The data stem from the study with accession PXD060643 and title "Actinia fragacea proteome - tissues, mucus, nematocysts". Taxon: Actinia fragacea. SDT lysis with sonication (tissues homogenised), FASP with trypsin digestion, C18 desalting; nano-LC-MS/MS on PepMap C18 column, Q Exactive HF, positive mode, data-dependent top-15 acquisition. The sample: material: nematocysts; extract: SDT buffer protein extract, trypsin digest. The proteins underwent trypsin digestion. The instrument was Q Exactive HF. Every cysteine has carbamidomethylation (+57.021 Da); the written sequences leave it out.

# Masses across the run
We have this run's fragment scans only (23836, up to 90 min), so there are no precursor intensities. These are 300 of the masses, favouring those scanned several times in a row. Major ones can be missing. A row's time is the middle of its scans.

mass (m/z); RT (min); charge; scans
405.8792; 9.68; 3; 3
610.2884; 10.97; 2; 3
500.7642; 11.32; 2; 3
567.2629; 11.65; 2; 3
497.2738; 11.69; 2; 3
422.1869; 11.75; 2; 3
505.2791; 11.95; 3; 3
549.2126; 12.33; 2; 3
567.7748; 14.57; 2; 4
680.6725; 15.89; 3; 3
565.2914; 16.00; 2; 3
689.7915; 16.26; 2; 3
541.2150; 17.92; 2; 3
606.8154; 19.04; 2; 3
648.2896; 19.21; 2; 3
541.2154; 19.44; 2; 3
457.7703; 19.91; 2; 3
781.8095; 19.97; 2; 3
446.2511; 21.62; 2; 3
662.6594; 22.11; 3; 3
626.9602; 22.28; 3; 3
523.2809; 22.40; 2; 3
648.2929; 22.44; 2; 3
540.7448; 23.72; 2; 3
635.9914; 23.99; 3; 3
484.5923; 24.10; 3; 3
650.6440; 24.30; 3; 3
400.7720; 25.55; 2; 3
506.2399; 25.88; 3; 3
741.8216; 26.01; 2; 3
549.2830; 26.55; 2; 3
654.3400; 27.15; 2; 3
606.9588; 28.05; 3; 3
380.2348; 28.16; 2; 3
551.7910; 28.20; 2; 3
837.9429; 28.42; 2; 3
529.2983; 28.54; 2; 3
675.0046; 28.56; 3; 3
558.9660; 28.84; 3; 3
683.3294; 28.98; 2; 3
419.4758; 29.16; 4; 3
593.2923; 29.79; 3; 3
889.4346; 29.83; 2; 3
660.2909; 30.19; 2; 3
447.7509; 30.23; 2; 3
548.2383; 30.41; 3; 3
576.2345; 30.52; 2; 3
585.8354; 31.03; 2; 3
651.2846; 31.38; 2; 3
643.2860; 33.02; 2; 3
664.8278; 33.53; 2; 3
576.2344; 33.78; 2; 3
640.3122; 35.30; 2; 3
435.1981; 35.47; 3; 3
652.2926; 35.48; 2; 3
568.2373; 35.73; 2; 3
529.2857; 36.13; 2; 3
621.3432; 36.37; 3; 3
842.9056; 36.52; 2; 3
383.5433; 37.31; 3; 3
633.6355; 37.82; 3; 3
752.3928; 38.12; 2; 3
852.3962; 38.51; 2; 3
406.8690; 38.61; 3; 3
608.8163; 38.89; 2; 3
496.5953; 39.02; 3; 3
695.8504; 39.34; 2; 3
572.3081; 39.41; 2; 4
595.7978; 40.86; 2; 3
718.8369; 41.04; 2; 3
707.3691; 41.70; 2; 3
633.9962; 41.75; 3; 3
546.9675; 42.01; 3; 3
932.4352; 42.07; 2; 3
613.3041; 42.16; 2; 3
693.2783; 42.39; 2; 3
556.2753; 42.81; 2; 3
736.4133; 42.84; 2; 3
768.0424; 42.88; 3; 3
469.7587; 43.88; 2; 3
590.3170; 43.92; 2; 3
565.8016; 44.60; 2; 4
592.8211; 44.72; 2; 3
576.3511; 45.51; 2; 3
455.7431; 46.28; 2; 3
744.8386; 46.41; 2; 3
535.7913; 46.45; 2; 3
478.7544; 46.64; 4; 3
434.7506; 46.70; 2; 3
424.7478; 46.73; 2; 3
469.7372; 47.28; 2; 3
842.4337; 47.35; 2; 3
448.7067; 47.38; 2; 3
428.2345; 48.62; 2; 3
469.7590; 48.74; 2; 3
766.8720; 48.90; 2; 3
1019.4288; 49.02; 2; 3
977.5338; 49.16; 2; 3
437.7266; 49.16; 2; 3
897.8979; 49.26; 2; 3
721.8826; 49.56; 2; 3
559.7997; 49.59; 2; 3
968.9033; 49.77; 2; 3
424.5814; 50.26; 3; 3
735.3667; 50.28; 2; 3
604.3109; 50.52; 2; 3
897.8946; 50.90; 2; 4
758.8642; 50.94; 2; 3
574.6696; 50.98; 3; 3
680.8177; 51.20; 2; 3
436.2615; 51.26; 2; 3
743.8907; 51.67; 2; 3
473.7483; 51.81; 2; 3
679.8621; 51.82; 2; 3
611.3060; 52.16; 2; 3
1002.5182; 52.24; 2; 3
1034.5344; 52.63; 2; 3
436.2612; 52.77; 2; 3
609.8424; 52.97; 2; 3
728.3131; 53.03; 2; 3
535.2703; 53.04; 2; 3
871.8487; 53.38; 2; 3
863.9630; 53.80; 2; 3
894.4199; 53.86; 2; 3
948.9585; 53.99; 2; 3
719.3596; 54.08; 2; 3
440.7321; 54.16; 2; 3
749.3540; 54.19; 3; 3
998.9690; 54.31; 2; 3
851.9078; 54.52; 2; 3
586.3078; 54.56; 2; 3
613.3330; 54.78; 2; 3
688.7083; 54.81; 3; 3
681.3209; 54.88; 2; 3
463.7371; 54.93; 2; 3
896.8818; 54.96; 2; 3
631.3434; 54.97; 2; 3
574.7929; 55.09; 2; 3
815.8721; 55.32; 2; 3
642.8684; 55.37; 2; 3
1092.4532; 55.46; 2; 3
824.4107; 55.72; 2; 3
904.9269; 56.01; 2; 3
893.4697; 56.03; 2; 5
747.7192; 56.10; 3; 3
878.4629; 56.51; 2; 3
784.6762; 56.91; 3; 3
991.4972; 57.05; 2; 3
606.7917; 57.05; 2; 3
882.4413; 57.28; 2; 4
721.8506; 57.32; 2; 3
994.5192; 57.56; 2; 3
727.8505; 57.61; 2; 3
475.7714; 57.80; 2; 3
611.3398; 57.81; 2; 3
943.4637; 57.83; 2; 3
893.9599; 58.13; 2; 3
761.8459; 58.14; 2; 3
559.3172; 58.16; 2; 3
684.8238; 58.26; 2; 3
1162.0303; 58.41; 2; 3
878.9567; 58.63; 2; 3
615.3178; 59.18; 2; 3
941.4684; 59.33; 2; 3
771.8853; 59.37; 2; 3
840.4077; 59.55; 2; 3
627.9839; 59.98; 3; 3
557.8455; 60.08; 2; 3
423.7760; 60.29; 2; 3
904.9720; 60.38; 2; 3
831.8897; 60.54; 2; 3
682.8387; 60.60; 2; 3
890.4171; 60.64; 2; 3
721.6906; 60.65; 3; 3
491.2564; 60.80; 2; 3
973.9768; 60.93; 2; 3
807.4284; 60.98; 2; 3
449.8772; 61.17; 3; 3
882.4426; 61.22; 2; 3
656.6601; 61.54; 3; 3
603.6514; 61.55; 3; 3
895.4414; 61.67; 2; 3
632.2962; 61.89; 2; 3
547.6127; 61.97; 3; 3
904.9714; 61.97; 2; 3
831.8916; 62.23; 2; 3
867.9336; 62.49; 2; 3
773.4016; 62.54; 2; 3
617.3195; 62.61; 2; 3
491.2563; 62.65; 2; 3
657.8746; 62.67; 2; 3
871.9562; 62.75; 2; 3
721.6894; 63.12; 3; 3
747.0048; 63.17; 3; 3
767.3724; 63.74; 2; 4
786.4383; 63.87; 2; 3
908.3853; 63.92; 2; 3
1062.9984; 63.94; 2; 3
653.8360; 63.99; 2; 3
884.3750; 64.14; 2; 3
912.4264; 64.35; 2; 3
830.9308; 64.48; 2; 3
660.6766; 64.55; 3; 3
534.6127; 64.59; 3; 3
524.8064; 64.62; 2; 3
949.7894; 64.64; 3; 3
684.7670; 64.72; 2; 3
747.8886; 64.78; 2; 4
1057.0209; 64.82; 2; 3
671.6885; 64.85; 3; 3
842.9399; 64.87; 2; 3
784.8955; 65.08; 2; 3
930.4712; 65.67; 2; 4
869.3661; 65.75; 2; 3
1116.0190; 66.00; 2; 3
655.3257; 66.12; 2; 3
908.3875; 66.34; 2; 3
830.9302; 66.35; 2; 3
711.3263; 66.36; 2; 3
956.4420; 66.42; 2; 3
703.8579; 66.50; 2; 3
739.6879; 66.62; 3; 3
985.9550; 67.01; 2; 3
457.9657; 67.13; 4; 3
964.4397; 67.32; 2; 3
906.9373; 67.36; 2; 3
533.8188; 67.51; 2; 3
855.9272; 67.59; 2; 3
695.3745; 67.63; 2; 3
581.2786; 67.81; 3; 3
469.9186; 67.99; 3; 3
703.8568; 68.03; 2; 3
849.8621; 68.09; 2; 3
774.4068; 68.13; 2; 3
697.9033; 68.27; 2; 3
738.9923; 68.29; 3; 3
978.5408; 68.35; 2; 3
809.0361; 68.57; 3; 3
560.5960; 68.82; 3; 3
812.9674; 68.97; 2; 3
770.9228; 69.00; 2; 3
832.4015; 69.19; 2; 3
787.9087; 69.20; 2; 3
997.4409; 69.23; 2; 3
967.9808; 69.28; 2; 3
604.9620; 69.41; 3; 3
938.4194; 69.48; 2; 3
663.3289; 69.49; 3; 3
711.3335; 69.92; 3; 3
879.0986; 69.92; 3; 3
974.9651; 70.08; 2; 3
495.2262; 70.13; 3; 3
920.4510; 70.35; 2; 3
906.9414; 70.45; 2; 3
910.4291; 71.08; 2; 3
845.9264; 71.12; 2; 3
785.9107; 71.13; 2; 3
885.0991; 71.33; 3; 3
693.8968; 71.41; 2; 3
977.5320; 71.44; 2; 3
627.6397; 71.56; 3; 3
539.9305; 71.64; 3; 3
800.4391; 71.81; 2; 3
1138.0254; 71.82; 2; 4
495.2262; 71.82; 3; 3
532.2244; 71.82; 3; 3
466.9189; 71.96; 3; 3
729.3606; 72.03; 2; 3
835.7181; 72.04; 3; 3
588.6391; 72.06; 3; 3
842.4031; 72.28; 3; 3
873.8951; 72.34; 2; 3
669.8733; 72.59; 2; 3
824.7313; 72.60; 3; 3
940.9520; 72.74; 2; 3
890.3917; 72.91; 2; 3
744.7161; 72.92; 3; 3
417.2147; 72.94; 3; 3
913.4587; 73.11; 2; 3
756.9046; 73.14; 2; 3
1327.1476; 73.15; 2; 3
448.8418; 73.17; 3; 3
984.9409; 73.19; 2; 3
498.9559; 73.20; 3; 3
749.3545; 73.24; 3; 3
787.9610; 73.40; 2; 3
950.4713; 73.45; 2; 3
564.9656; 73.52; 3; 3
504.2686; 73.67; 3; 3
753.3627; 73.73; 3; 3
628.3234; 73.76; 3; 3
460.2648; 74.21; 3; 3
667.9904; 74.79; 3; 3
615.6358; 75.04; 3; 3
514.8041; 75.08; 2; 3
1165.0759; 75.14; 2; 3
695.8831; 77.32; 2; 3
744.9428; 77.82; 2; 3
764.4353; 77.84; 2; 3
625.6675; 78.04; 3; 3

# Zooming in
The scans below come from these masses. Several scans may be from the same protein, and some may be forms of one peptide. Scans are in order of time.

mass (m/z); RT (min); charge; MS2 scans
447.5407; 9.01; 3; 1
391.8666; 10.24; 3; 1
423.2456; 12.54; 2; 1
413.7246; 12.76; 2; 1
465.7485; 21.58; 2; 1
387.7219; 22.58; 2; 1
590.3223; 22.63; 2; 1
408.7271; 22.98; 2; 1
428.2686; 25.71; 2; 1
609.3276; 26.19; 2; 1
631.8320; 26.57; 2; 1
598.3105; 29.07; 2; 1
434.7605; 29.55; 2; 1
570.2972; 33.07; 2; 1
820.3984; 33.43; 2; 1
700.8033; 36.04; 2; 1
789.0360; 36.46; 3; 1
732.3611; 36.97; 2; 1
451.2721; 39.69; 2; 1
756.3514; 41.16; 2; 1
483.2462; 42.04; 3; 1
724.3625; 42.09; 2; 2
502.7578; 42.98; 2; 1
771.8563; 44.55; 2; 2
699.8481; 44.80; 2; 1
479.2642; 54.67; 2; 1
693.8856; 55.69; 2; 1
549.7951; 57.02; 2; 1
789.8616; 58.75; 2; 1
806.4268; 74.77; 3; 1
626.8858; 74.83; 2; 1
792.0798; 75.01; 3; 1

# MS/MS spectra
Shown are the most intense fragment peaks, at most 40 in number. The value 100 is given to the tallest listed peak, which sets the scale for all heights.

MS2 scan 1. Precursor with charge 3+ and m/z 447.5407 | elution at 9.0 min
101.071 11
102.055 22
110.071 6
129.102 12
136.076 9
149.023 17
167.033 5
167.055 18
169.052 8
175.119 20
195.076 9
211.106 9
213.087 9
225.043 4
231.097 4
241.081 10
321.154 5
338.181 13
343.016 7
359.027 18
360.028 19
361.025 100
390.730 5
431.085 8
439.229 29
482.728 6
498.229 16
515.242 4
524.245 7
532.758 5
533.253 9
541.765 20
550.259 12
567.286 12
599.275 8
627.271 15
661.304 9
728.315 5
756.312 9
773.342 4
Top candidate: EETREEQTYR
ID confidence: 99%
From: Fimbrin (LOC116306387, A0A6P8J2J9, Actinia tenebrosa)
Peak annotations: 439.23 (y3), 102.06 (a1), 541.77 (y8++), 175.12 (y1), 498.23 (b4-H2O), 627.27 (b5-H2O), 338.18 (y2), 550.26 (y4-NH3), 567.29 (y4), 101.07 (Q immonium), 241.08 (b2-H2O), 756.31 (b6-H2O), 533.25 (y8-NH3++), 136.08 (Y immonium), 482.73 (y7-NH3++), 532.76 (y8-H2O++), 321.15 (y2-NH3), 231.10 (a2)

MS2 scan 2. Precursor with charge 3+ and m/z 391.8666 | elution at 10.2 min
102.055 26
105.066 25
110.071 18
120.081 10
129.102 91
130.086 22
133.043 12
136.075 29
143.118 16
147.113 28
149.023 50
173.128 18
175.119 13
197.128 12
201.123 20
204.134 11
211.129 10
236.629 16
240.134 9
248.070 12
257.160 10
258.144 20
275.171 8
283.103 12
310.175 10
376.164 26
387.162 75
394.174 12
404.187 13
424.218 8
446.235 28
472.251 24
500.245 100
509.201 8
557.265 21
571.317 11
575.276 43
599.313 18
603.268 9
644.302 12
Top candidate: DRDIVEGNQK
ID confidence: 99%
From: Fimbrin (LOC116306387, A0A6P8J2J9, Actinia tenebrosa)
Peak annotations: 500.25 (b4), 129.10 (y1-H2O), 387.16 (b3), 575.28 (y5), 147.11 (y1), 446.24 (y4), 102.06 (E immonium), 472.25 (a4), 130.09 (y1-NH3), 557.27 (y5-H2O), 258.14 (y2-NH3), 599.31 (b5), 571.32 (a5), 257.16 (y2-H2O), 275.17 (y2)

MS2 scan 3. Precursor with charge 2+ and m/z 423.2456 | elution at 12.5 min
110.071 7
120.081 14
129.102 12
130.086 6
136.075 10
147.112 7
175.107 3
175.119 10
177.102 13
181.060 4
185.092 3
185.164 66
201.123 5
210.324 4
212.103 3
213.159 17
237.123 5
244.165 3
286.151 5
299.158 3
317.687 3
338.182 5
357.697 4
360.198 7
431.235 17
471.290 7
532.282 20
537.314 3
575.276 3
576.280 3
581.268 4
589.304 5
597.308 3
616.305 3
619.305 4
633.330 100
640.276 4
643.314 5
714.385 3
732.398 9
Top candidate: LVTTAANR
ID confidence: 99%
From: Trifunctional enzyme subunit beta, mitochondrial (LOC116287320, A0A6P8HB05, Actinia tenebrosa)
Peak annotations: 633.33 (y6), 185.16 (a2), 532.28 (y5), 213.16 (b2), 431.24 (y4), 175.12 (y1), 732.40 (y7), 360.20 (y3), 201.12 (internal-VT), 357.70 (y7-H2O++), 616.31 (y6-NH3), 714.39 (y7-H2O)

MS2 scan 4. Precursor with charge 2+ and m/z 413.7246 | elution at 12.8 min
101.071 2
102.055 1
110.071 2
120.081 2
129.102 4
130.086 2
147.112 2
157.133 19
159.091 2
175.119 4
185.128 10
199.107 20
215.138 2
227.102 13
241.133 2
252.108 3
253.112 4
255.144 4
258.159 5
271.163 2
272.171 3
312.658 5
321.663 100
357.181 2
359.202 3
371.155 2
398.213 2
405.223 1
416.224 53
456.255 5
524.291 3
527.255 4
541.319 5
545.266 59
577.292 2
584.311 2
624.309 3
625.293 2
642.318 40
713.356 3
Top candidate: LAPEGSPR
ID confidence: 99%
From: Fimbrin (LOC116306387, A0A6P8J2J9, Actinia tenebrosa)
Peak annotations: 321.66 (y6++), 545.27 (y5), 416.22 (y4), 642.32 (y6), 199.11 (internal-PE-CO), 157.13 (a2), 227.10 (internal-PE), 185.13 (b2), 312.66 (y6-H2O++), 255.14 (y2-NH3), 175.12 (y1), 527.26 (y5-H2O), 713.36 (y7), 272.17 (y2), 624.31 (y6-H2O), 359.20 (y3), 357.18 (y7++), 398.21 (y4-H2O), 625.29 (y6-NH3), 371.16 (internal-PEGS), 102.06 (E immonium)

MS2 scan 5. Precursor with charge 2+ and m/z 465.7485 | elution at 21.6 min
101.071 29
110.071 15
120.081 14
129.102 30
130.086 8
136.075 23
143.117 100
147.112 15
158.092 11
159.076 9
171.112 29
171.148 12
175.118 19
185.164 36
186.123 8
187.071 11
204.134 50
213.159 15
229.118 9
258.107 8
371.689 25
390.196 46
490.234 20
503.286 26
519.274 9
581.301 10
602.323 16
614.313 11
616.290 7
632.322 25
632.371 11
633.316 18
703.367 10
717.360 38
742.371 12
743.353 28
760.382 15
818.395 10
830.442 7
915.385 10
Top candidate: GLQEIGEGK
ID confidence: 99%
From: UDP-N-acetylglucosamine diphosphorylase (LOC116307866, A0A6P8J369, Actinia tenebrosa)
Peak annotations: 143.12 (a2), 204.13 (y2), 390.20 (y4), 129.10 (y1-H2O), 101.07 (Q immonium), 171.11 (b2), 743.35 (y7-NH3), 371.69 (y7-H2O++), 632.32 (y6), 760.38 (y7), 147.11 (y1), 742.37 (y7-H2O), 187.07 (internal-GE), 614.31 (y6-H2O), 159.08 (internal-GE-CO), 130.09 (y1-NH3), 186.12 (y2-H2O), 258.11 (internal-QE)

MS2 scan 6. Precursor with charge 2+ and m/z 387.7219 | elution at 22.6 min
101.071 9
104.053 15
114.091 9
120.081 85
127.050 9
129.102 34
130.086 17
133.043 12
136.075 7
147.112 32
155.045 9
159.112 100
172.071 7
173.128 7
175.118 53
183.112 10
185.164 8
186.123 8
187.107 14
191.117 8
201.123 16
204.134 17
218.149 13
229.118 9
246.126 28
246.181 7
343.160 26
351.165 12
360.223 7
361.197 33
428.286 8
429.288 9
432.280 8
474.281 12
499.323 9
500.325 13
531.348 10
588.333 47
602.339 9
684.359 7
Top candidate: SVDLNVK
ID confidence: 60%
From: Succinate--CoA ligase [ADP-forming] subunit beta, mitochondrial (LOC116286396, A0A6P8GWZ0, Actinia tenebrosa), if the peptide is right
Peak annotations: 159.11 (a2), 588.33 (y5), 129.10 (y1-H2O), 147.11 (y1), 343.16 (internal-DLN), 130.09 (y1-NH3), 187.11 (b2), 246.18 (y2), 360.22 (y3)

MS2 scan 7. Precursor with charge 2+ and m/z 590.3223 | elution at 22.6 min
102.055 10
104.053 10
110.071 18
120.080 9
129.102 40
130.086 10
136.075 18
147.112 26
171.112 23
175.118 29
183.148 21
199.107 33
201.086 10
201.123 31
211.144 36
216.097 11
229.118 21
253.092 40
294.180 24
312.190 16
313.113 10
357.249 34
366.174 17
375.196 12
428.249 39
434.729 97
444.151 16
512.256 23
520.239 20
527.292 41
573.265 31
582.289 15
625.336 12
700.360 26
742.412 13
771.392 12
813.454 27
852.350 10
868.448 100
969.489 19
Top candidate: IPTPAGTNPPSK
ID confidence: 99%
From: Titin-like isoform X1 (LOC116288816, A0A6P8H8G3, Actinia tenebrosa)
Peak annotations: 868.45 (y9), 434.73 (y9++), 129.10 (y1-H2O), 428.25 (y4), 211.14 (b2), 199.11 (internal-PT), 147.11 (y1), 700.36 (y7), 294.18 (b3-H2O), 171.11 (internal-PT-CO), 183.15 (a2), 969.49 (y10), 312.19 (b3), 771.39 (y8), 216.10 (internal-TN), 130.09 (y1-NH3)

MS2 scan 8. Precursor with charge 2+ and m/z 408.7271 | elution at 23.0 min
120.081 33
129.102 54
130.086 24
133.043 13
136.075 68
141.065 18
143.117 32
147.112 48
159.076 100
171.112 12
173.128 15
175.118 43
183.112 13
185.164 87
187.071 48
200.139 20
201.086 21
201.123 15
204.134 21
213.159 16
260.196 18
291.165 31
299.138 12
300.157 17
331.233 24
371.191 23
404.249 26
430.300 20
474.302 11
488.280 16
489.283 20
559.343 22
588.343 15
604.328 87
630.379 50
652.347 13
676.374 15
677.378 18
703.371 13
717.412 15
Top candidate: DAAEVALK
ID confidence: 99%
From: ADP-ribose glycohydrolase MACROD2-like isoform X1 (LOC116287547, A0A6P8HC55, Actinia tenebrosa)
Peak annotations: 159.08 (a2), 129.10 (y1-H2O), 630.38 (y6), 187.07 (b2), 147.11 (y1), 130.09 (y1-NH3), 331.23 (y3), 371.19 (internal-AAEV), 559.34 (y5), 430.30 (y4), 260.20 (y2), 300.16 (internal-AEV)
Further peaks fit a co-eluting peptide: VIAELSGK (2+), giving 204.13 (y2), 213.16 (b2), 291.17 (y3), 404.25 (y4), 604.33 (y6), 717.41 (y7)

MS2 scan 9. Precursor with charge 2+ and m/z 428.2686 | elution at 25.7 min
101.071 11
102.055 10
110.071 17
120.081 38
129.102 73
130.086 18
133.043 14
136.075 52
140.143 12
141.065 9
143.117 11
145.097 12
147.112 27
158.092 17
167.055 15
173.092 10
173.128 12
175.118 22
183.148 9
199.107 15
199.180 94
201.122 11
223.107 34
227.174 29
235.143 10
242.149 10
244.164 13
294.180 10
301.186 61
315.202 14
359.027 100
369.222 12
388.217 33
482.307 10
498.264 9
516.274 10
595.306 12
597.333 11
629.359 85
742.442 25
Top candidate: IILQSPGK
ID confidence: 99%
From: UDP-N-acetylglucosamine diphosphorylase (LOC116307866, A0A6P8J369, Actinia tenebrosa)
Peak annotations: 199.18 (a2), 629.36 (y6), 129.10 (y1-H2O), 301.19 (y3), 388.22 (y4), 227.17 (b2), 147.11 (y1), 742.44 (y7), 130.09 (y1-NH3), 101.07 (Q immonium), 516.27 (y5), 498.26 (y5-H2O)

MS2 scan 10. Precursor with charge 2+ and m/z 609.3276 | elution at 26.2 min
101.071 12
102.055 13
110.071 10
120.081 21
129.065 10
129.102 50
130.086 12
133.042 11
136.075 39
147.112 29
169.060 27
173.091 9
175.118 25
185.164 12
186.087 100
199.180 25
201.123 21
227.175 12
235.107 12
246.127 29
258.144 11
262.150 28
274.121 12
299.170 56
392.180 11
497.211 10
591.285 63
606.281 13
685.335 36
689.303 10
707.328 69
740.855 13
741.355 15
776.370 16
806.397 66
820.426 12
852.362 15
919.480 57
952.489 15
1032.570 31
Top candidate: GQILVTTQDSR
ID confidence: 99%
From: Uncharacterized protein LOC116292049 (LOC116292049, A0A6P8HR37, Actinia tenebrosa)
Peak annotations: 186.09 (b2), 707.33 (y6), 806.40 (y7), 919.48 (y8), 299.17 (b3), 1032.57 (y9), 262.15 (y2), 169.06 (b2-NH3), 199.18 (internal-IL-CO), 175.12 (y1), 201.12 (internal-VT), 606.28 (y5), 101.07 (Q immonium), 227.18 (internal-IL)

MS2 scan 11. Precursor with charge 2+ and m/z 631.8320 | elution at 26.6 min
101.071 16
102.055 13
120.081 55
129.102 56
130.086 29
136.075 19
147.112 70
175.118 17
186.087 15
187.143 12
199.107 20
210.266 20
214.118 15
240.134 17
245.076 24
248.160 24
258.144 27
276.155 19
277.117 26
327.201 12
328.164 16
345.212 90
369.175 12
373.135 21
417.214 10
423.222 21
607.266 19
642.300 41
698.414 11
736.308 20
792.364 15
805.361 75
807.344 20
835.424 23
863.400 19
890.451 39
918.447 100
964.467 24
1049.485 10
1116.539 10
Top candidate: ICRPDYIPTK
ID confidence: 99%
From: Guanine nucleotide-binding protein subunit alpha-12-like (LOC116298423, A0A6P8I5V9, Actinia tenebrosa)
Peak annotations: 918.45 (b7), 345.21 (y3), 805.36 (b6), 147.11 (y1), 129.10 (y1-H2O), 642.30 (b5), 890.45 (a7), 130.09 (y1-NH3), 248.16 (y2), 199.11 (internal-PT), 136.08 (Y immonium), 327.20 (y3-H2O), 1116.54 (b9)

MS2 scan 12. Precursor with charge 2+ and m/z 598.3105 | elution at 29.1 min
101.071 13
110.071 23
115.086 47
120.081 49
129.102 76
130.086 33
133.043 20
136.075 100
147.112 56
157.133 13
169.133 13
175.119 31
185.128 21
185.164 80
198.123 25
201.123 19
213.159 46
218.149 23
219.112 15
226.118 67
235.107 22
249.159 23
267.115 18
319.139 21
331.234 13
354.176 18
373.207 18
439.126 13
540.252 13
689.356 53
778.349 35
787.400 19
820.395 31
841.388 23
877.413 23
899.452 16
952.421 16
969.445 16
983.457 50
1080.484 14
Top candidate: VLYMSNNQVK
ID confidence: 90%
From: Dynein axonemal light chain 1 (LOC116297538, A0A6P8I1M7, Actinia tenebrosa)
Peak annotations: 136.08 (Y immonium), 185.16 (a2), 129.10 (y1-H2O), 147.11 (y1), 689.36 (y6), 983.46 (y8), 213.16 (b2), 130.09 (y1-NH3), 820.40 (y7), 101.07 (Q immonium)

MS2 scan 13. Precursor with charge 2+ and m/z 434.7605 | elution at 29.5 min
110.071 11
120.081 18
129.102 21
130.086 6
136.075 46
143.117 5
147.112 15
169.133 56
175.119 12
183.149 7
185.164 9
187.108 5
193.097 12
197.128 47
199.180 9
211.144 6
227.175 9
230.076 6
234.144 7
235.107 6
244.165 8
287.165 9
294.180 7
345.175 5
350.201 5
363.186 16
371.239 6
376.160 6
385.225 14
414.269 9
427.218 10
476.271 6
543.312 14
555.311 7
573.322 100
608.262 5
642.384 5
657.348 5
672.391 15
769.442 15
Top candidate: VPVPLTDK
ID confidence: 99%
From: Cell cycle control protein 50A-like isoform X1 (LOC116297285, A0A6P8I0U1, Actinia tenebrosa)
Peak annotations: 573.32 (y5), 169.13 (a2), 197.13 (b2), 129.10 (y1-H2O), 363.19 (y3), 672.39 (y6), 147.11 (y1), 769.44 (y7), 385.23 (y7++), 427.22 (internal-PLTD), 287.17 (y5++), 294.18 (internal-PVP), 555.31 (y5-H2O), 183.15 (internal-PL-CO), 476.27 (y4), 211.14 (internal-PL), 130.09 (y1-NH3), 345.18 (y3-H2O)

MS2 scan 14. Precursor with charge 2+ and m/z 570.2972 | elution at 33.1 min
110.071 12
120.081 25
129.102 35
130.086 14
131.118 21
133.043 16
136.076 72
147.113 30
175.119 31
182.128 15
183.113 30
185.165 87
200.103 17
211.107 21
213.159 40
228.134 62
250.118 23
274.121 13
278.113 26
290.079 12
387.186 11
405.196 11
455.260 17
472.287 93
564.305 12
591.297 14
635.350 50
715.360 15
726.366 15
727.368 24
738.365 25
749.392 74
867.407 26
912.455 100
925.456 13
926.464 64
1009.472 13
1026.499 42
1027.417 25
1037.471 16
Top candidate: INYNYPVTR
ID confidence: 99%
From: Cell cycle control protein 50A-like isoform X1 (LOC116297285, A0A6P8I0U1, Actinia tenebrosa)
Peak annotations: 912.46 (y7), 472.29 (y4), 749.39 (y6), 136.08 (Y immonium), 228.13 (b2), 635.35 (y5), 1026.50 (y8), 175.12 (y1), 278.11 (internal-NY), 250.12 (internal-NY-CO), 211.11 (b2-NH3), 455.26 (y4-NH3), 1009.47 (y8-NH3)

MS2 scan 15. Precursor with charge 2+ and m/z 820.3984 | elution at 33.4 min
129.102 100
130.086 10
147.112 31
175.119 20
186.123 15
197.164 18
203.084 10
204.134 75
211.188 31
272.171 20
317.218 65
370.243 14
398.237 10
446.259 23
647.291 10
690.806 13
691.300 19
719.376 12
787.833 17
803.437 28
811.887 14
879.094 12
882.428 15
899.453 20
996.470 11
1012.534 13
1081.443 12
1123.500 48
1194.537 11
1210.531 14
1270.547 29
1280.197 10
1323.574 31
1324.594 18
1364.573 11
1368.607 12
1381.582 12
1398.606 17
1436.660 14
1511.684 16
Top candidate: KIQNCNYCLELGK
ID confidence: 99%
From: Fimbrin (LOC116306387, A0A6P8J2J9, Actinia tenebrosa)
Peak annotations: 129.10 (y1-H2O), 204.13 (y2), 317.22 (y3), 1323.57 (b10), 147.11 (y1), 1270.55 (y10), 446.26 (y4), 691.30 (y11-NH3++), 1398.61 (y11), 1511.68 (y12), 186.12 (y2-H2O), 882.43 (y7), 1436.66 (b11), 370.24 (b3), 811.89 (parent-NH3++), 690.81 (y11-H2O++), 1081.44 (b8), 1381.58 (y11-NH3), 719.38 (y6), 996.47 (y8), 1194.54 (b9), 130.09 (y1-NH3)

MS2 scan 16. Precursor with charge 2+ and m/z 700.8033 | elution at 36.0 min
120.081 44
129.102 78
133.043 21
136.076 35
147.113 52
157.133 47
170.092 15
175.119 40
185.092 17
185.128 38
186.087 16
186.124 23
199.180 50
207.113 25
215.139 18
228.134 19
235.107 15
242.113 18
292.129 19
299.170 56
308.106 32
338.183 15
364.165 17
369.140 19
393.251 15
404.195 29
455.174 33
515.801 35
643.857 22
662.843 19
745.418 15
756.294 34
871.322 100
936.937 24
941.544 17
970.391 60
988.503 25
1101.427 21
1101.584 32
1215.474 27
Top candidate: LANMVDCEEYR selected as M+1
ID confidence: 99%
From: Spermatogenesis-associated protein 20-like (LOC116302051, A0A6P8IKZ6, Actinia tenebrosa)
Peak annotations: 871.32 (y6), 970.39 (y7), 299.17 (b3), 157.13 (a2), 175.12 (y1), 185.13 (b2), 136.08 (Y immonium), 756.29 (y5), 1215.47 (y9), 1101.43 (y8), 133.04 (C(cam) immonium), 338.18 (y2)

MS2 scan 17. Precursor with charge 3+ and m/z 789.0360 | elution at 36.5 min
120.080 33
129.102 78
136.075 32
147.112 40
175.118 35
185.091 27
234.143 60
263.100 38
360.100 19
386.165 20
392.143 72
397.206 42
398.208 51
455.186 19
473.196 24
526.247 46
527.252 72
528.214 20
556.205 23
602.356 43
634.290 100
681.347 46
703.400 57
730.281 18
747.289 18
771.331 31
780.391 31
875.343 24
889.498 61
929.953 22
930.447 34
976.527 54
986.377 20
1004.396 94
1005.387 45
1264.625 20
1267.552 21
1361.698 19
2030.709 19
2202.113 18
Top candidate: MKDEQDGAEPSSNSVSTSNLLR
ID confidence: 90%
From: Spermatogenesis-associated protein 20-like (LOC116302051, A0A6P8IKZ6, Actinia tenebrosa)
Peak annotations: 1004.40 (b9), 889.50 (y8), 703.40 (y6), 976.53 (y9), 681.35 (y13++), 602.36 (y5), 175.12 (y1), 473.20 (internal-PSSNS), 875.34 (b8), 386.17 (internal-PSSN), 1264.63 (y12), 986.38 (b9-H2O), 1361.70 (y13), 730.28 (b6-NH3), 747.29 (b6)

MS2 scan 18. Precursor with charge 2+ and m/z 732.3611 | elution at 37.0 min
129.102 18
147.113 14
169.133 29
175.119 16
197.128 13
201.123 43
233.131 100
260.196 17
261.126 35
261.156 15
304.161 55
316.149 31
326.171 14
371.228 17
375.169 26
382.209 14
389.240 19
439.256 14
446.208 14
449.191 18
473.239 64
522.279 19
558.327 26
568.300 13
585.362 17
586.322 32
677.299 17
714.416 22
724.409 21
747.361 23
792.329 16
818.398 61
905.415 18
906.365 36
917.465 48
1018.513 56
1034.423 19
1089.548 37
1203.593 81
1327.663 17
Top candidate: M(ox)INATVANTIDER
ID confidence: 99%
From: Fimbrin (LOC116306387, A0A6P8J2J9, Actinia tenebrosa)
Peak annotations: 233.13 (a2), 1203.59 (y11), 818.40 (y7), 1018.51 (y9), 304.16 (y2), 917.47 (y8), 1089.55 (y10), 261.13 (b2), 375.17 (b3), 747.36 (y6), 175.12 (y1), 382.21 (b4-CH4SO), 446.21 (b4), 197.13 (b2-CH4SO)
Further peaks fit a co-eluting peptide: ISDLQNDLDNCR (2+), giving 201.12 (b2), 316.15 (b3), 449.19 (y3), 677.30 (y5), 792.33 (y6), 1034.42 (y8)

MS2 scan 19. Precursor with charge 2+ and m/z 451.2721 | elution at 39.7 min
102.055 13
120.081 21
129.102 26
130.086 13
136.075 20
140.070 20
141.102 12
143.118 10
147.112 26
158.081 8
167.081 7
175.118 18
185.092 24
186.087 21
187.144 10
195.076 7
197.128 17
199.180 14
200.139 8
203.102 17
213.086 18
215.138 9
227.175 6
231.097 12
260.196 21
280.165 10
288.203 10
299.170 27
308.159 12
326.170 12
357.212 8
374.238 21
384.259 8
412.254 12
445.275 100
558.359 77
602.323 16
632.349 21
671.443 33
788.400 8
Top candidate: ETLLANIK
ID confidence: 99%
From: Eukaryotic translation initiation factor 2 subunit 1 (LOC116288915, A0A6P8HGD1, Actinia tenebrosa)
Peak annotations: 445.28 (y4), 558.36 (y5), 671.44 (y6), 299.17 (internal-LAN), 129.10 (y1-H2O), 147.11 (y1), 260.20 (y2), 374.24 (y3), 186.09 (internal-AN), 213.09 (b2-H2O), 203.10 (a2), 197.13 (internal-TL-H2O), 199.18 (internal-LL-CO), 130.09 (y1-NH3), 102.06 (a1), 326.17 (b3-H2O), 412.25 (internal-LLAN), 231.10 (b2), 187.14 (internal-TL-CO), 215.14 (internal-TL), 357.21 (y3-NH3), 227.18 (internal-LL)

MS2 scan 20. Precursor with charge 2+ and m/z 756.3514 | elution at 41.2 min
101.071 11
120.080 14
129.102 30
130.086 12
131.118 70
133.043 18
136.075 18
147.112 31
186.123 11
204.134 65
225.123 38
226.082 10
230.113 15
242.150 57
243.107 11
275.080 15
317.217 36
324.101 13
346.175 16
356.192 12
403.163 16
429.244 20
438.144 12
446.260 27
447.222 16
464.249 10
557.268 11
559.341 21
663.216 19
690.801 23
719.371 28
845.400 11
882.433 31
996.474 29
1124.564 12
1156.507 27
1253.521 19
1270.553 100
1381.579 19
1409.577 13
Compared with scan 15, the neutral mass is about 128.09 Da lighter. Recurring here: scan 15's y1, y2, y3, y4, y6, y7, y8 and y10. Shifted by that mass: that scan's b3 to 242.15 (b2 here).
Top candidate: IQNCNYCLELGK
ID confidence: 99%
From: Fimbrin (LOC116306387, A0A6P8J2J9, Actinia tenebrosa)
Peak annotations: 1270.55 (y10), 204.13 (y2), 242.15 (b2), 225.12 (b2-NH3), 317.22 (y3), 147.11 (y1), 882.43 (y7), 129.10 (y1-H2O), 996.47 (y8), 719.37 (y6), 1156.51 (y9), 446.26 (y4), 690.80 (y11-H2O++), 559.34 (y5), 1253.52 (y10-NH3), 1381.58 (y11-NH3), 136.08 (Y immonium), 133.04 (C(cam) immonium), 403.16 (internal-CLE), 275.08 (internal-NC), 324.10 (internal-YC), 130.09 (y1-NH3), 356.19 (b3), 438.14 (internal-CNY), 243.11 (internal-QN), 101.07 (Q immonium), 186.12 (y2-H2O)

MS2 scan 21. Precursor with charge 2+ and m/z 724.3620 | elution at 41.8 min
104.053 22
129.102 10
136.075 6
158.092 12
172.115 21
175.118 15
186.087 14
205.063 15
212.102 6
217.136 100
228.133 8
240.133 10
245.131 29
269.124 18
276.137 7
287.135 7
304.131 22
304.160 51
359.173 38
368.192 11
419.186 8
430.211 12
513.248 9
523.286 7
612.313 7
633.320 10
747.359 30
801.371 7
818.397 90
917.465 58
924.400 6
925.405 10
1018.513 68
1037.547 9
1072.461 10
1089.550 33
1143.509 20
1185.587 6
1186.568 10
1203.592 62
Compared with scan 18, the neutral mass is about 16.00 Da lighter. Recurring here: scan 18's y1, y2, y6, y7, y8, y9, y10 and y11. Moved by the same mass: scan 18's b2 to 245.13, b3 to 359.17, b4 to 430.21.
Top candidate: MINATVANTIDER
ID confidence: 99%
From: Fimbrin (LOC116306387, A0A6P8J2J9, Actinia tenebrosa)
Peak annotations: 217.14 (a2), 818.40 (y7), 1018.51 (y9), 1203.59 (y11), 917.47 (y8), 304.16 (y2), 359.17 (b3), 1089.55 (y10), 747.36 (y6), 245.13 (b2), 104.05 (M immonium), 175.12 (y1), 186.09 (internal-NA), 430.21 (b4), 158.09 (y1-NH3), 1186.57 (y11-NH3), 633.32 (y5), 513.25 (b5-H2O), 228.13 (internal-IN), 419.19 (y3), 612.31 (b6-H2O), 287.14 (y2-NH3), 801.37 (y7-NH3), 1185.59 (y11-H2O)

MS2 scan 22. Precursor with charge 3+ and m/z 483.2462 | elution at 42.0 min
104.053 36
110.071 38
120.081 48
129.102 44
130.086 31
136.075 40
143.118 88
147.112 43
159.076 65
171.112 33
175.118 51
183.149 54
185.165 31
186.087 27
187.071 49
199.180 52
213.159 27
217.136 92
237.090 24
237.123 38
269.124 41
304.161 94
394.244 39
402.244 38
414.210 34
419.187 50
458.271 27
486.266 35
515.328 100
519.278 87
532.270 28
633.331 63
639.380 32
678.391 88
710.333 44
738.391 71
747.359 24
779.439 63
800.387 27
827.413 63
Same neutral mass as scan 21, in a different charge state and at about the same time. Shared peaks include that scan's y1, y2, y3 and y6.
Top candidate: MINATVANTIDER
ID confidence: 99%
From: Fimbrin (LOC116306387, A0A6P8J2J9, Actinia tenebrosa)
Peak annotations: 304.16 (y2), 217.14 (a2), 175.12 (y1), 419.19 (y3), 104.05 (M immonium), 532.27 (y4), 800.39 (y7-H2O), 747.36 (y6)

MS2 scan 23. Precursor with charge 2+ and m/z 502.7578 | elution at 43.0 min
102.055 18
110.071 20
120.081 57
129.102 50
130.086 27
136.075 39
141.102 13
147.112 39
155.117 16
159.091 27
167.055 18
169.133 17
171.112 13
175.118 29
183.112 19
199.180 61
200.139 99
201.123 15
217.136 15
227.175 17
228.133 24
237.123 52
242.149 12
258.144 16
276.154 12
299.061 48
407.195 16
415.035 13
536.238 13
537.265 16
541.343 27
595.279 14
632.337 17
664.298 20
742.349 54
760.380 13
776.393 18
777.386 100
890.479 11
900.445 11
Top candidate: NILQEMEK
ID confidence: 99%
From: Uncharacterized protein LOC116292049 (LOC116292049, A0A6P8HR37, Actinia tenebrosa)
Peak annotations: 777.39 (y6), 200.14 (a2), 129.10 (y1-H2O), 147.11 (y1), 130.09 (y1-NH3), 228.13 (b2), 664.30 (y5), 102.06 (E immonium), 258.14 (y2-H2O), 407.20 (y3), 536.24 (y4), 276.15 (y2)

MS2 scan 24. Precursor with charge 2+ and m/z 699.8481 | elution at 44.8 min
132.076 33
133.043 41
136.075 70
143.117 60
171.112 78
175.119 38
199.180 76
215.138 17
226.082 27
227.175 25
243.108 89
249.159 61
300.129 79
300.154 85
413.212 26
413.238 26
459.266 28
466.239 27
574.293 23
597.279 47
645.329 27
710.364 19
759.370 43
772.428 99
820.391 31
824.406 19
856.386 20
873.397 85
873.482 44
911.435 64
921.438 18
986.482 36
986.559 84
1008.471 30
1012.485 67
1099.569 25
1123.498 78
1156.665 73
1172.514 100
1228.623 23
Top candidate: LLCTSNIMYQR
ID confidence: 99%
From: Uncharacterized protein LOC116288368 (LOC116288368, A0A6P8HEE9, Actinia tenebrosa)
Peak annotations: 1172.51 (y9), 199.18 (a2), 136.08 (Y immonium), 1012.49 (y8), 911.44 (y7), 597.28 (y4), 133.04 (C(cam) immonium), 175.12 (y1), 466.24 (y3), 227.18 (b2), 710.36 (y5), 824.41 (y6)

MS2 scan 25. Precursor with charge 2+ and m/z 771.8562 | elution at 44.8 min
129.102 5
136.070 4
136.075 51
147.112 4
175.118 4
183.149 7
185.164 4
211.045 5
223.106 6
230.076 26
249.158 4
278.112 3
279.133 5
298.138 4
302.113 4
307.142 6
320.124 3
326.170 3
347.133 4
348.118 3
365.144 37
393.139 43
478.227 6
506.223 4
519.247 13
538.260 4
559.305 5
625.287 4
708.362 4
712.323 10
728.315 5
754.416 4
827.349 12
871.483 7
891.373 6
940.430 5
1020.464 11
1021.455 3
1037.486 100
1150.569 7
Top candidate: DGGYIPIDSSNNYK
ID confidence: 99%
From: Fimbrin (LOC116306387, A0A6P8J2J9, Actinia tenebrosa)
Peak annotations: 1037.49 (y9), 136.08 (Y immonium), 393.14 (b4), 365.14 (a4), 230.08 (b3), 519.25 (y9++), 827.35 (y7), 1020.46 (y9-NH3), 712.32 (y6), 1150.57 (y10), 478.23 (a5), 940.43 (y8), 129.10 (y1-H2O), 147.11 (y1), 538.26 (y4), 506.22 (b5), 625.29 (y5), 326.17 (internal-PID), 278.11 (internal-NY)

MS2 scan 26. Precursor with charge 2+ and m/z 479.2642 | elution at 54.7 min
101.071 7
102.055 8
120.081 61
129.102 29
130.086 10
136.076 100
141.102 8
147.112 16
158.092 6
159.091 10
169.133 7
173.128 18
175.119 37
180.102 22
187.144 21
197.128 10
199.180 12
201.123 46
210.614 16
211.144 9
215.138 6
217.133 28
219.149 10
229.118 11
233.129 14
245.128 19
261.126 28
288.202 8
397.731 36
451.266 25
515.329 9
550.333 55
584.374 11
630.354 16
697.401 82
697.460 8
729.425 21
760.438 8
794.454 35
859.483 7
Top candidate: YPFVYLR
ID confidence: 99%
From: Uncharacterized protein LOC116288368 (LOC116288368, A0A6P8HEE9, Actinia tenebrosa)
Peak annotations: 136.08 (Y immonium), 697.40 (y5), 120.08 (F immonium), 550.33 (y4), 175.12 (y1), 397.73 (y6++), 794.45 (y6), 261.13 (b2), 217.13 (internal-PF-CO), 451.27 (y3), 245.13 (internal-PF), 233.13 (a2), 288.20 (y2), 158.09 (y1-NH3)

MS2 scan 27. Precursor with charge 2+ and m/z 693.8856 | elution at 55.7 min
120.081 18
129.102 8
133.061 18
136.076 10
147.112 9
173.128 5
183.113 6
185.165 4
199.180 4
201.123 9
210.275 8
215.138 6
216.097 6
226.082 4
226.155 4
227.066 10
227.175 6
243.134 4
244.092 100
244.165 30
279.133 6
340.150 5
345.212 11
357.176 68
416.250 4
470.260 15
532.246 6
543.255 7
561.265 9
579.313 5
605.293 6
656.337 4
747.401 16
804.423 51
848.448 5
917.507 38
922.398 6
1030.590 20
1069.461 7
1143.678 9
Top candidate: DQLLLGPAYATPK
ID confidence: 99%
From: Trifunctional enzyme subunit beta, mitochondrial (LOC116287320, A0A6P8HB05, Actinia tenebrosa)
Peak annotations: 244.09 (b2), 357.18 (b3), 804.42 (y8), 917.51 (y9), 244.17 (y2), 1030.59 (y10), 747.40 (y7), 470.26 (b4), 345.21 (y3), 136.08 (Y immonium), 227.07 (b2-NH3), 147.11 (y1), 1143.68 (y11), 129.10 (y1-H2O), 227.18 (internal-LL), 216.10 (a2), 340.15 (b3-NH3), 579.31 (y5), 226.08 (b2-H2O), 226.16 (y2-H2O), 416.25 (y4), 199.18 (internal-LL-CO)

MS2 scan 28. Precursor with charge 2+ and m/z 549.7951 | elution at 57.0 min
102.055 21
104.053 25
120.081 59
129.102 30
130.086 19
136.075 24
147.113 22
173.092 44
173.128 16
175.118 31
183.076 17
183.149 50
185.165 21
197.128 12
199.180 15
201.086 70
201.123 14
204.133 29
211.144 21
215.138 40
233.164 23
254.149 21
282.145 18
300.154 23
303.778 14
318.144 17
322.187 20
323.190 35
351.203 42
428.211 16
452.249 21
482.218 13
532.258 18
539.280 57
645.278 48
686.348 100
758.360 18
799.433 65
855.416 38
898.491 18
Top candidate: EAVLFSTFGK
ID confidence: 99%
From: Titin-like isoform X1 (LOC116288816, A0A6P8H8G3, Actinia tenebrosa)
Peak annotations: 686.35 (y6), 201.09 (b2), 799.43 (y7), 120.08 (F immonium), 539.28 (y5), 173.09 (a2), 351.20 (y3), 129.10 (y1-H2O), 204.13 (y2), 300.15 (b3), 147.11 (y1), 452.25 (y4), 102.06 (a1), 130.09 (y1-NH3), 282.15 (b3-H2O), 183.08 (b2-H2O)

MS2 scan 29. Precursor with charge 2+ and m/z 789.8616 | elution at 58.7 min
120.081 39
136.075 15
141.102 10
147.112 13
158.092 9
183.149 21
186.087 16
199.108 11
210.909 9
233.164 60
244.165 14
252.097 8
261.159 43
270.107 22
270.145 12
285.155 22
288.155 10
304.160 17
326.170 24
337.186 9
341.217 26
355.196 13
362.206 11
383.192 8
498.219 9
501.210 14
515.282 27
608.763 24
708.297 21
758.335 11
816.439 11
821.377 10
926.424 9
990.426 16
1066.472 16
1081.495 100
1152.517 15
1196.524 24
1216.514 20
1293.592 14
Top candidate: DGPIDPYLGTMDER
ID confidence: 90%
From: Spermine synthase-like (LOC116303166, A0A6P8INA0, Actinia tenebrosa)
Peak annotations: 1081.50 (y9), 326.17 (internal-PID), 1196.52 (y10), 270.11 (b3), 708.30 (y6), 304.16 (y2), 136.08 (Y immonium), 355.20 (a4), 758.34 (b7), 821.38 (y7), 158.09 (y1-NH3), 498.22 (b5), 252.10 (b3-H2O), 383.19 (b4)

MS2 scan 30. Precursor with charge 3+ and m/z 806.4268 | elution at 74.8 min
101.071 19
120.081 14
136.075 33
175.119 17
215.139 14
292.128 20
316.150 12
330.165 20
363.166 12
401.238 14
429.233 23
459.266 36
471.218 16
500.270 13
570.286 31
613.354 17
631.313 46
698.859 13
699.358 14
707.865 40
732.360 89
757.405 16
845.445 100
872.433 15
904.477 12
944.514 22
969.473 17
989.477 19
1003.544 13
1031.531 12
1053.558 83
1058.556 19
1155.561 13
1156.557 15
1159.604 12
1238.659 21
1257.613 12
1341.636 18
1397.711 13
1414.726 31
Top candidate: LTDVLAYQVPGTTNVLTGDNGIR
ID confidence: 98%
From: Trifunctional enzyme subunit beta, mitochondrial (LOC116287320, A0A6P8HB05, Actinia tenebrosa)
Peak annotations: 845.45 (y8), 732.36 (y7), 631.31 (y6), 707.87 (y14++), 459.27 (y4), 136.08 (Y immonium), 1414.73 (y14), 570.29 (internal-PGTTNV), 429.23 (b4), 944.51 (y9), 330.17 (b3), 292.13 (internal-YQ), 101.07 (Q immonium), 1058.56 (y10), 613.35 (b6), 175.12 (y1), 757.41 (y15++), 471.22 (internal-PGTTN), 215.14 (b2), 401.24 (a4), 699.36 (y14-NH3++), 1397.71 (y14-NH3), 698.86 (y14-H2O++), 1003.54 (b9), 904.48 (b8), 316.15 (internal-TDV), 1159.60 (y11), 363.17 (internal-AYQ)

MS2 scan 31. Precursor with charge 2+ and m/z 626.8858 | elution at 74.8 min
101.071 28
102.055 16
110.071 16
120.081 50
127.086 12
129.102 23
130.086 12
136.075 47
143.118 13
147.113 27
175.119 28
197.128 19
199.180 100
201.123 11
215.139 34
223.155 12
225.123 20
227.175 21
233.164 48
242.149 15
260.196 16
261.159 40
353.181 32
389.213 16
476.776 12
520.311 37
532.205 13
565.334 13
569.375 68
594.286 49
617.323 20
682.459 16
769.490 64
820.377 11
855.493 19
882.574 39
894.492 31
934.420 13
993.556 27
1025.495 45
Top candidate: ELQLSIPVVVR
ID confidence: 99%
From: Succinate--CoA ligase [ADP-forming] subunit beta, mitochondrial (LOC116286396, A0A6P8GWZ0, Actinia tenebrosa)
Peak annotations: 569.38 (y5), 769.49 (y7), 882.57 (y8), 215.14 (a2), 353.18 (b3-H2O), 175.12 (y1), 101.07 (Q immonium), 225.12 (b2-H2O), 682.46 (y6), 102.06 (a1)

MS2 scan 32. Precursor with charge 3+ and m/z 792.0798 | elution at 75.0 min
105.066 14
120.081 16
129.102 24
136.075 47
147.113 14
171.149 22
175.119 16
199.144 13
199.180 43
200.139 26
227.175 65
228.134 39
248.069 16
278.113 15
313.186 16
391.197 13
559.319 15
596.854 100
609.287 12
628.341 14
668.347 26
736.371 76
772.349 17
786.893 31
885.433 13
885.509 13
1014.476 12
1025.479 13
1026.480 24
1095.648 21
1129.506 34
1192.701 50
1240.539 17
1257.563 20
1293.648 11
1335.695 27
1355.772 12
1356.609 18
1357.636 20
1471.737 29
Top candidate: VVNYNLVTPGETDEEKLLNAR
ID confidence: 90%
From: Fimbrin (LOC116306387, A0A6P8J2J9, Actinia tenebrosa)
Peak annotations: 736.37 (y13++), 136.08 (Y immonium), 786.89 (y14++), 1471.74 (y13), 171.15 (a2), 175.12 (y1), 313.19 (b3), 199.14 (b2), 391.20 (internal-YNL)

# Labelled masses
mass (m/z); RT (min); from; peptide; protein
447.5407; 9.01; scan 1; EETREEQTYR; Fimbrin (A0A6P8J2J9)
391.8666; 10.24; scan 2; DRDIVEGNQK; Fimbrin (A0A6P8J2J9)
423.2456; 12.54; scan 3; LVTTAANR; Trifunctional enzyme subunit beta, mitochondrial (A0A6P8HB05)
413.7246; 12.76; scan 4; LAPEGSPR; Fimbrin (A0A6P8J2J9)
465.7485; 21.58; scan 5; GLQEIGEGK; UDP-N-acetylglucosamine diphosphorylase (A0A6P8J369)
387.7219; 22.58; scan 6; SVDLNVK (uncertain); Succinate--CoA ligase [ADP-forming] subunit beta, mitochondrial (A0A6P8GWZ0), if the peptide is right
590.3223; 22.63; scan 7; IPTPAGTNPPSK; Titin-like isoform X1 (A0A6P8H8G3)
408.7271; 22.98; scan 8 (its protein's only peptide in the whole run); DAAEVALK; ADP-ribose glycohydrolase MACROD2-like isoform X1 (A0A6P8HC55) (rests on one peptide)
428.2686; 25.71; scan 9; IILQSPGK; UDP-N-acetylglucosamine diphosphorylase (A0A6P8J369)
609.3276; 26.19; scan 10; GQILVTTQDSR; Uncharacterized protein LOC116292049 (A0A6P8HR37)
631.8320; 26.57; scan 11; ICRPDYIPTK; Guanine nucleotide-binding protein subunit alpha-12-like (A0A6P8I5V9)
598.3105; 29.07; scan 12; VLYMSNNQVK; Dynein axonemal light chain 1 (A0A6P8I1M7)
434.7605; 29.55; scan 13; VPVPLTDK; Cell cycle control protein 50A-like isoform X1 (A0A6P8I0U1)
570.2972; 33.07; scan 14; INYNYPVTR; Cell cycle control protein 50A-like isoform X1 (A0A6P8I0U1)
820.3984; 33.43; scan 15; KIQNCNYCLELGK; Fimbrin (A0A6P8J2J9)
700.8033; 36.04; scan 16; LANMVDCEEYR selected as M+1; Spermatogenesis-associated protein 20-like (A0A6P8IKZ6)
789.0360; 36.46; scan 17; MKDEQDGAEPSSNSVSTSNLLR; Spermatogenesis-associated protein 20-like (A0A6P8IKZ6)
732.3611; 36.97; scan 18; M(ox)INATVANTIDER; Fimbrin (A0A6P8J2J9)
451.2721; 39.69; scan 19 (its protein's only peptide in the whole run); ETLLANIK; Eukaryotic translation initiation factor 2 subunit 1 (A0A6P8HGD1) (rests on one peptide)
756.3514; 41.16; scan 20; IQNCNYCLELGK; Fimbrin (A0A6P8J2J9)
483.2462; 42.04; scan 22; MINATVANTIDER; Fimbrin (A0A6P8J2J9)
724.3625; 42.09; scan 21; MINATVANTIDER; Fimbrin (A0A6P8J2J9)
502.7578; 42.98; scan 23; NILQEMEK; Uncharacterized protein LOC116292049 (A0A6P8HR37)
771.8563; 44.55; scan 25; DGGYIPIDSSNNYK; Fimbrin (A0A6P8J2J9)
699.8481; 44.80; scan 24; LLCTSNIMYQR; Uncharacterized protein LOC116288368 (A0A6P8HEE9)
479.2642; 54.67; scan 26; YPFVYLR; Uncharacterized protein LOC116288368 (A0A6P8HEE9)
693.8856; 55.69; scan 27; DQLLLGPAYATPK; Trifunctional enzyme subunit beta, mitochondrial (A0A6P8HB05)
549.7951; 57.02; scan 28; EAVLFSTFGK; Titin-like isoform X1 (A0A6P8H8G3)
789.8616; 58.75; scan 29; DGPIDPYLGTMDER; Spermine synthase-like (A0A6P8INA0)
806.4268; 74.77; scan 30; LTDVLAYQVPGTTNVLTGDNGIR; Trifunctional enzyme subunit beta, mitochondrial (A0A6P8HB05)
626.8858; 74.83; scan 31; ELQLSIPVVVR; Succinate--CoA ligase [ADP-forming] subunit beta, mitochondrial (A0A6P8GWZ0)
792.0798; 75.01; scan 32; VVNYNLVTPGETDEEKLLNAR; Fimbrin (A0A6P8J2J9)

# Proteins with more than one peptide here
- Scans 1, 2, 4, 15, 18, 20, 21, 22, 25 and 32: 8 peptides of Fimbrin (LOC116306387, A0A6P8J2J9, Actinia tenebrosa). These scans cover residues 172-185, 200-212, 382-391, 427-436, 493-505, 546-553 and 601-621 of its 676 residues.
- Scans 3, 27 and 30: 3 peptides of Trifunctional enzyme subunit beta, mitochondrial (LOC116287320, A0A6P8HB05, Actinia tenebrosa). These scans cover residues 261-283, 350-362 and 438-445 of its 475 residues.
- Scans 5 and 9: 2 peptides of UDP-N-acetylglucosamine diphosphorylase (LOC116307866, A0A6P8J369, Actinia tenebrosa). These scans cover residues 115-123 and 229-236 of its 529 residues.
- Scans 7 and 28: 2 peptides of Titin-like isoform X1 (LOC116288816, A0A6P8H8G3, Actinia tenebrosa). These scans cover residues 372-383 and 907-916 of its 1176 residues.
- Scans 10 and 23: 2 peptides of Uncharacterized protein LOC116292049 (LOC116292049, A0A6P8HR37, Actinia tenebrosa). These scans cover residues 175-182 and 318-328 of its 525 residues.
- Scans 13 and 14: 2 peptides of Cell cycle control protein 50A-like isoform X1 (LOC116297285, A0A6P8I0U1, Actinia tenebrosa). These scans cover residues 186-193 and 285-293 of its 375 residues.
- Scans 16 and 17: 2 peptides of Spermatogenesis-associated protein 20-like (LOC116302051, A0A6P8IKZ6, Actinia tenebrosa). These scans cover residues 638-670 of its 789 residues.
- Scans 24 and 26: 2 peptides of Uncharacterized protein LOC116288368 (LOC116288368, A0A6P8HEE9, Actinia tenebrosa). These scans cover residues 65-71 and 294-304 of its 749 residues.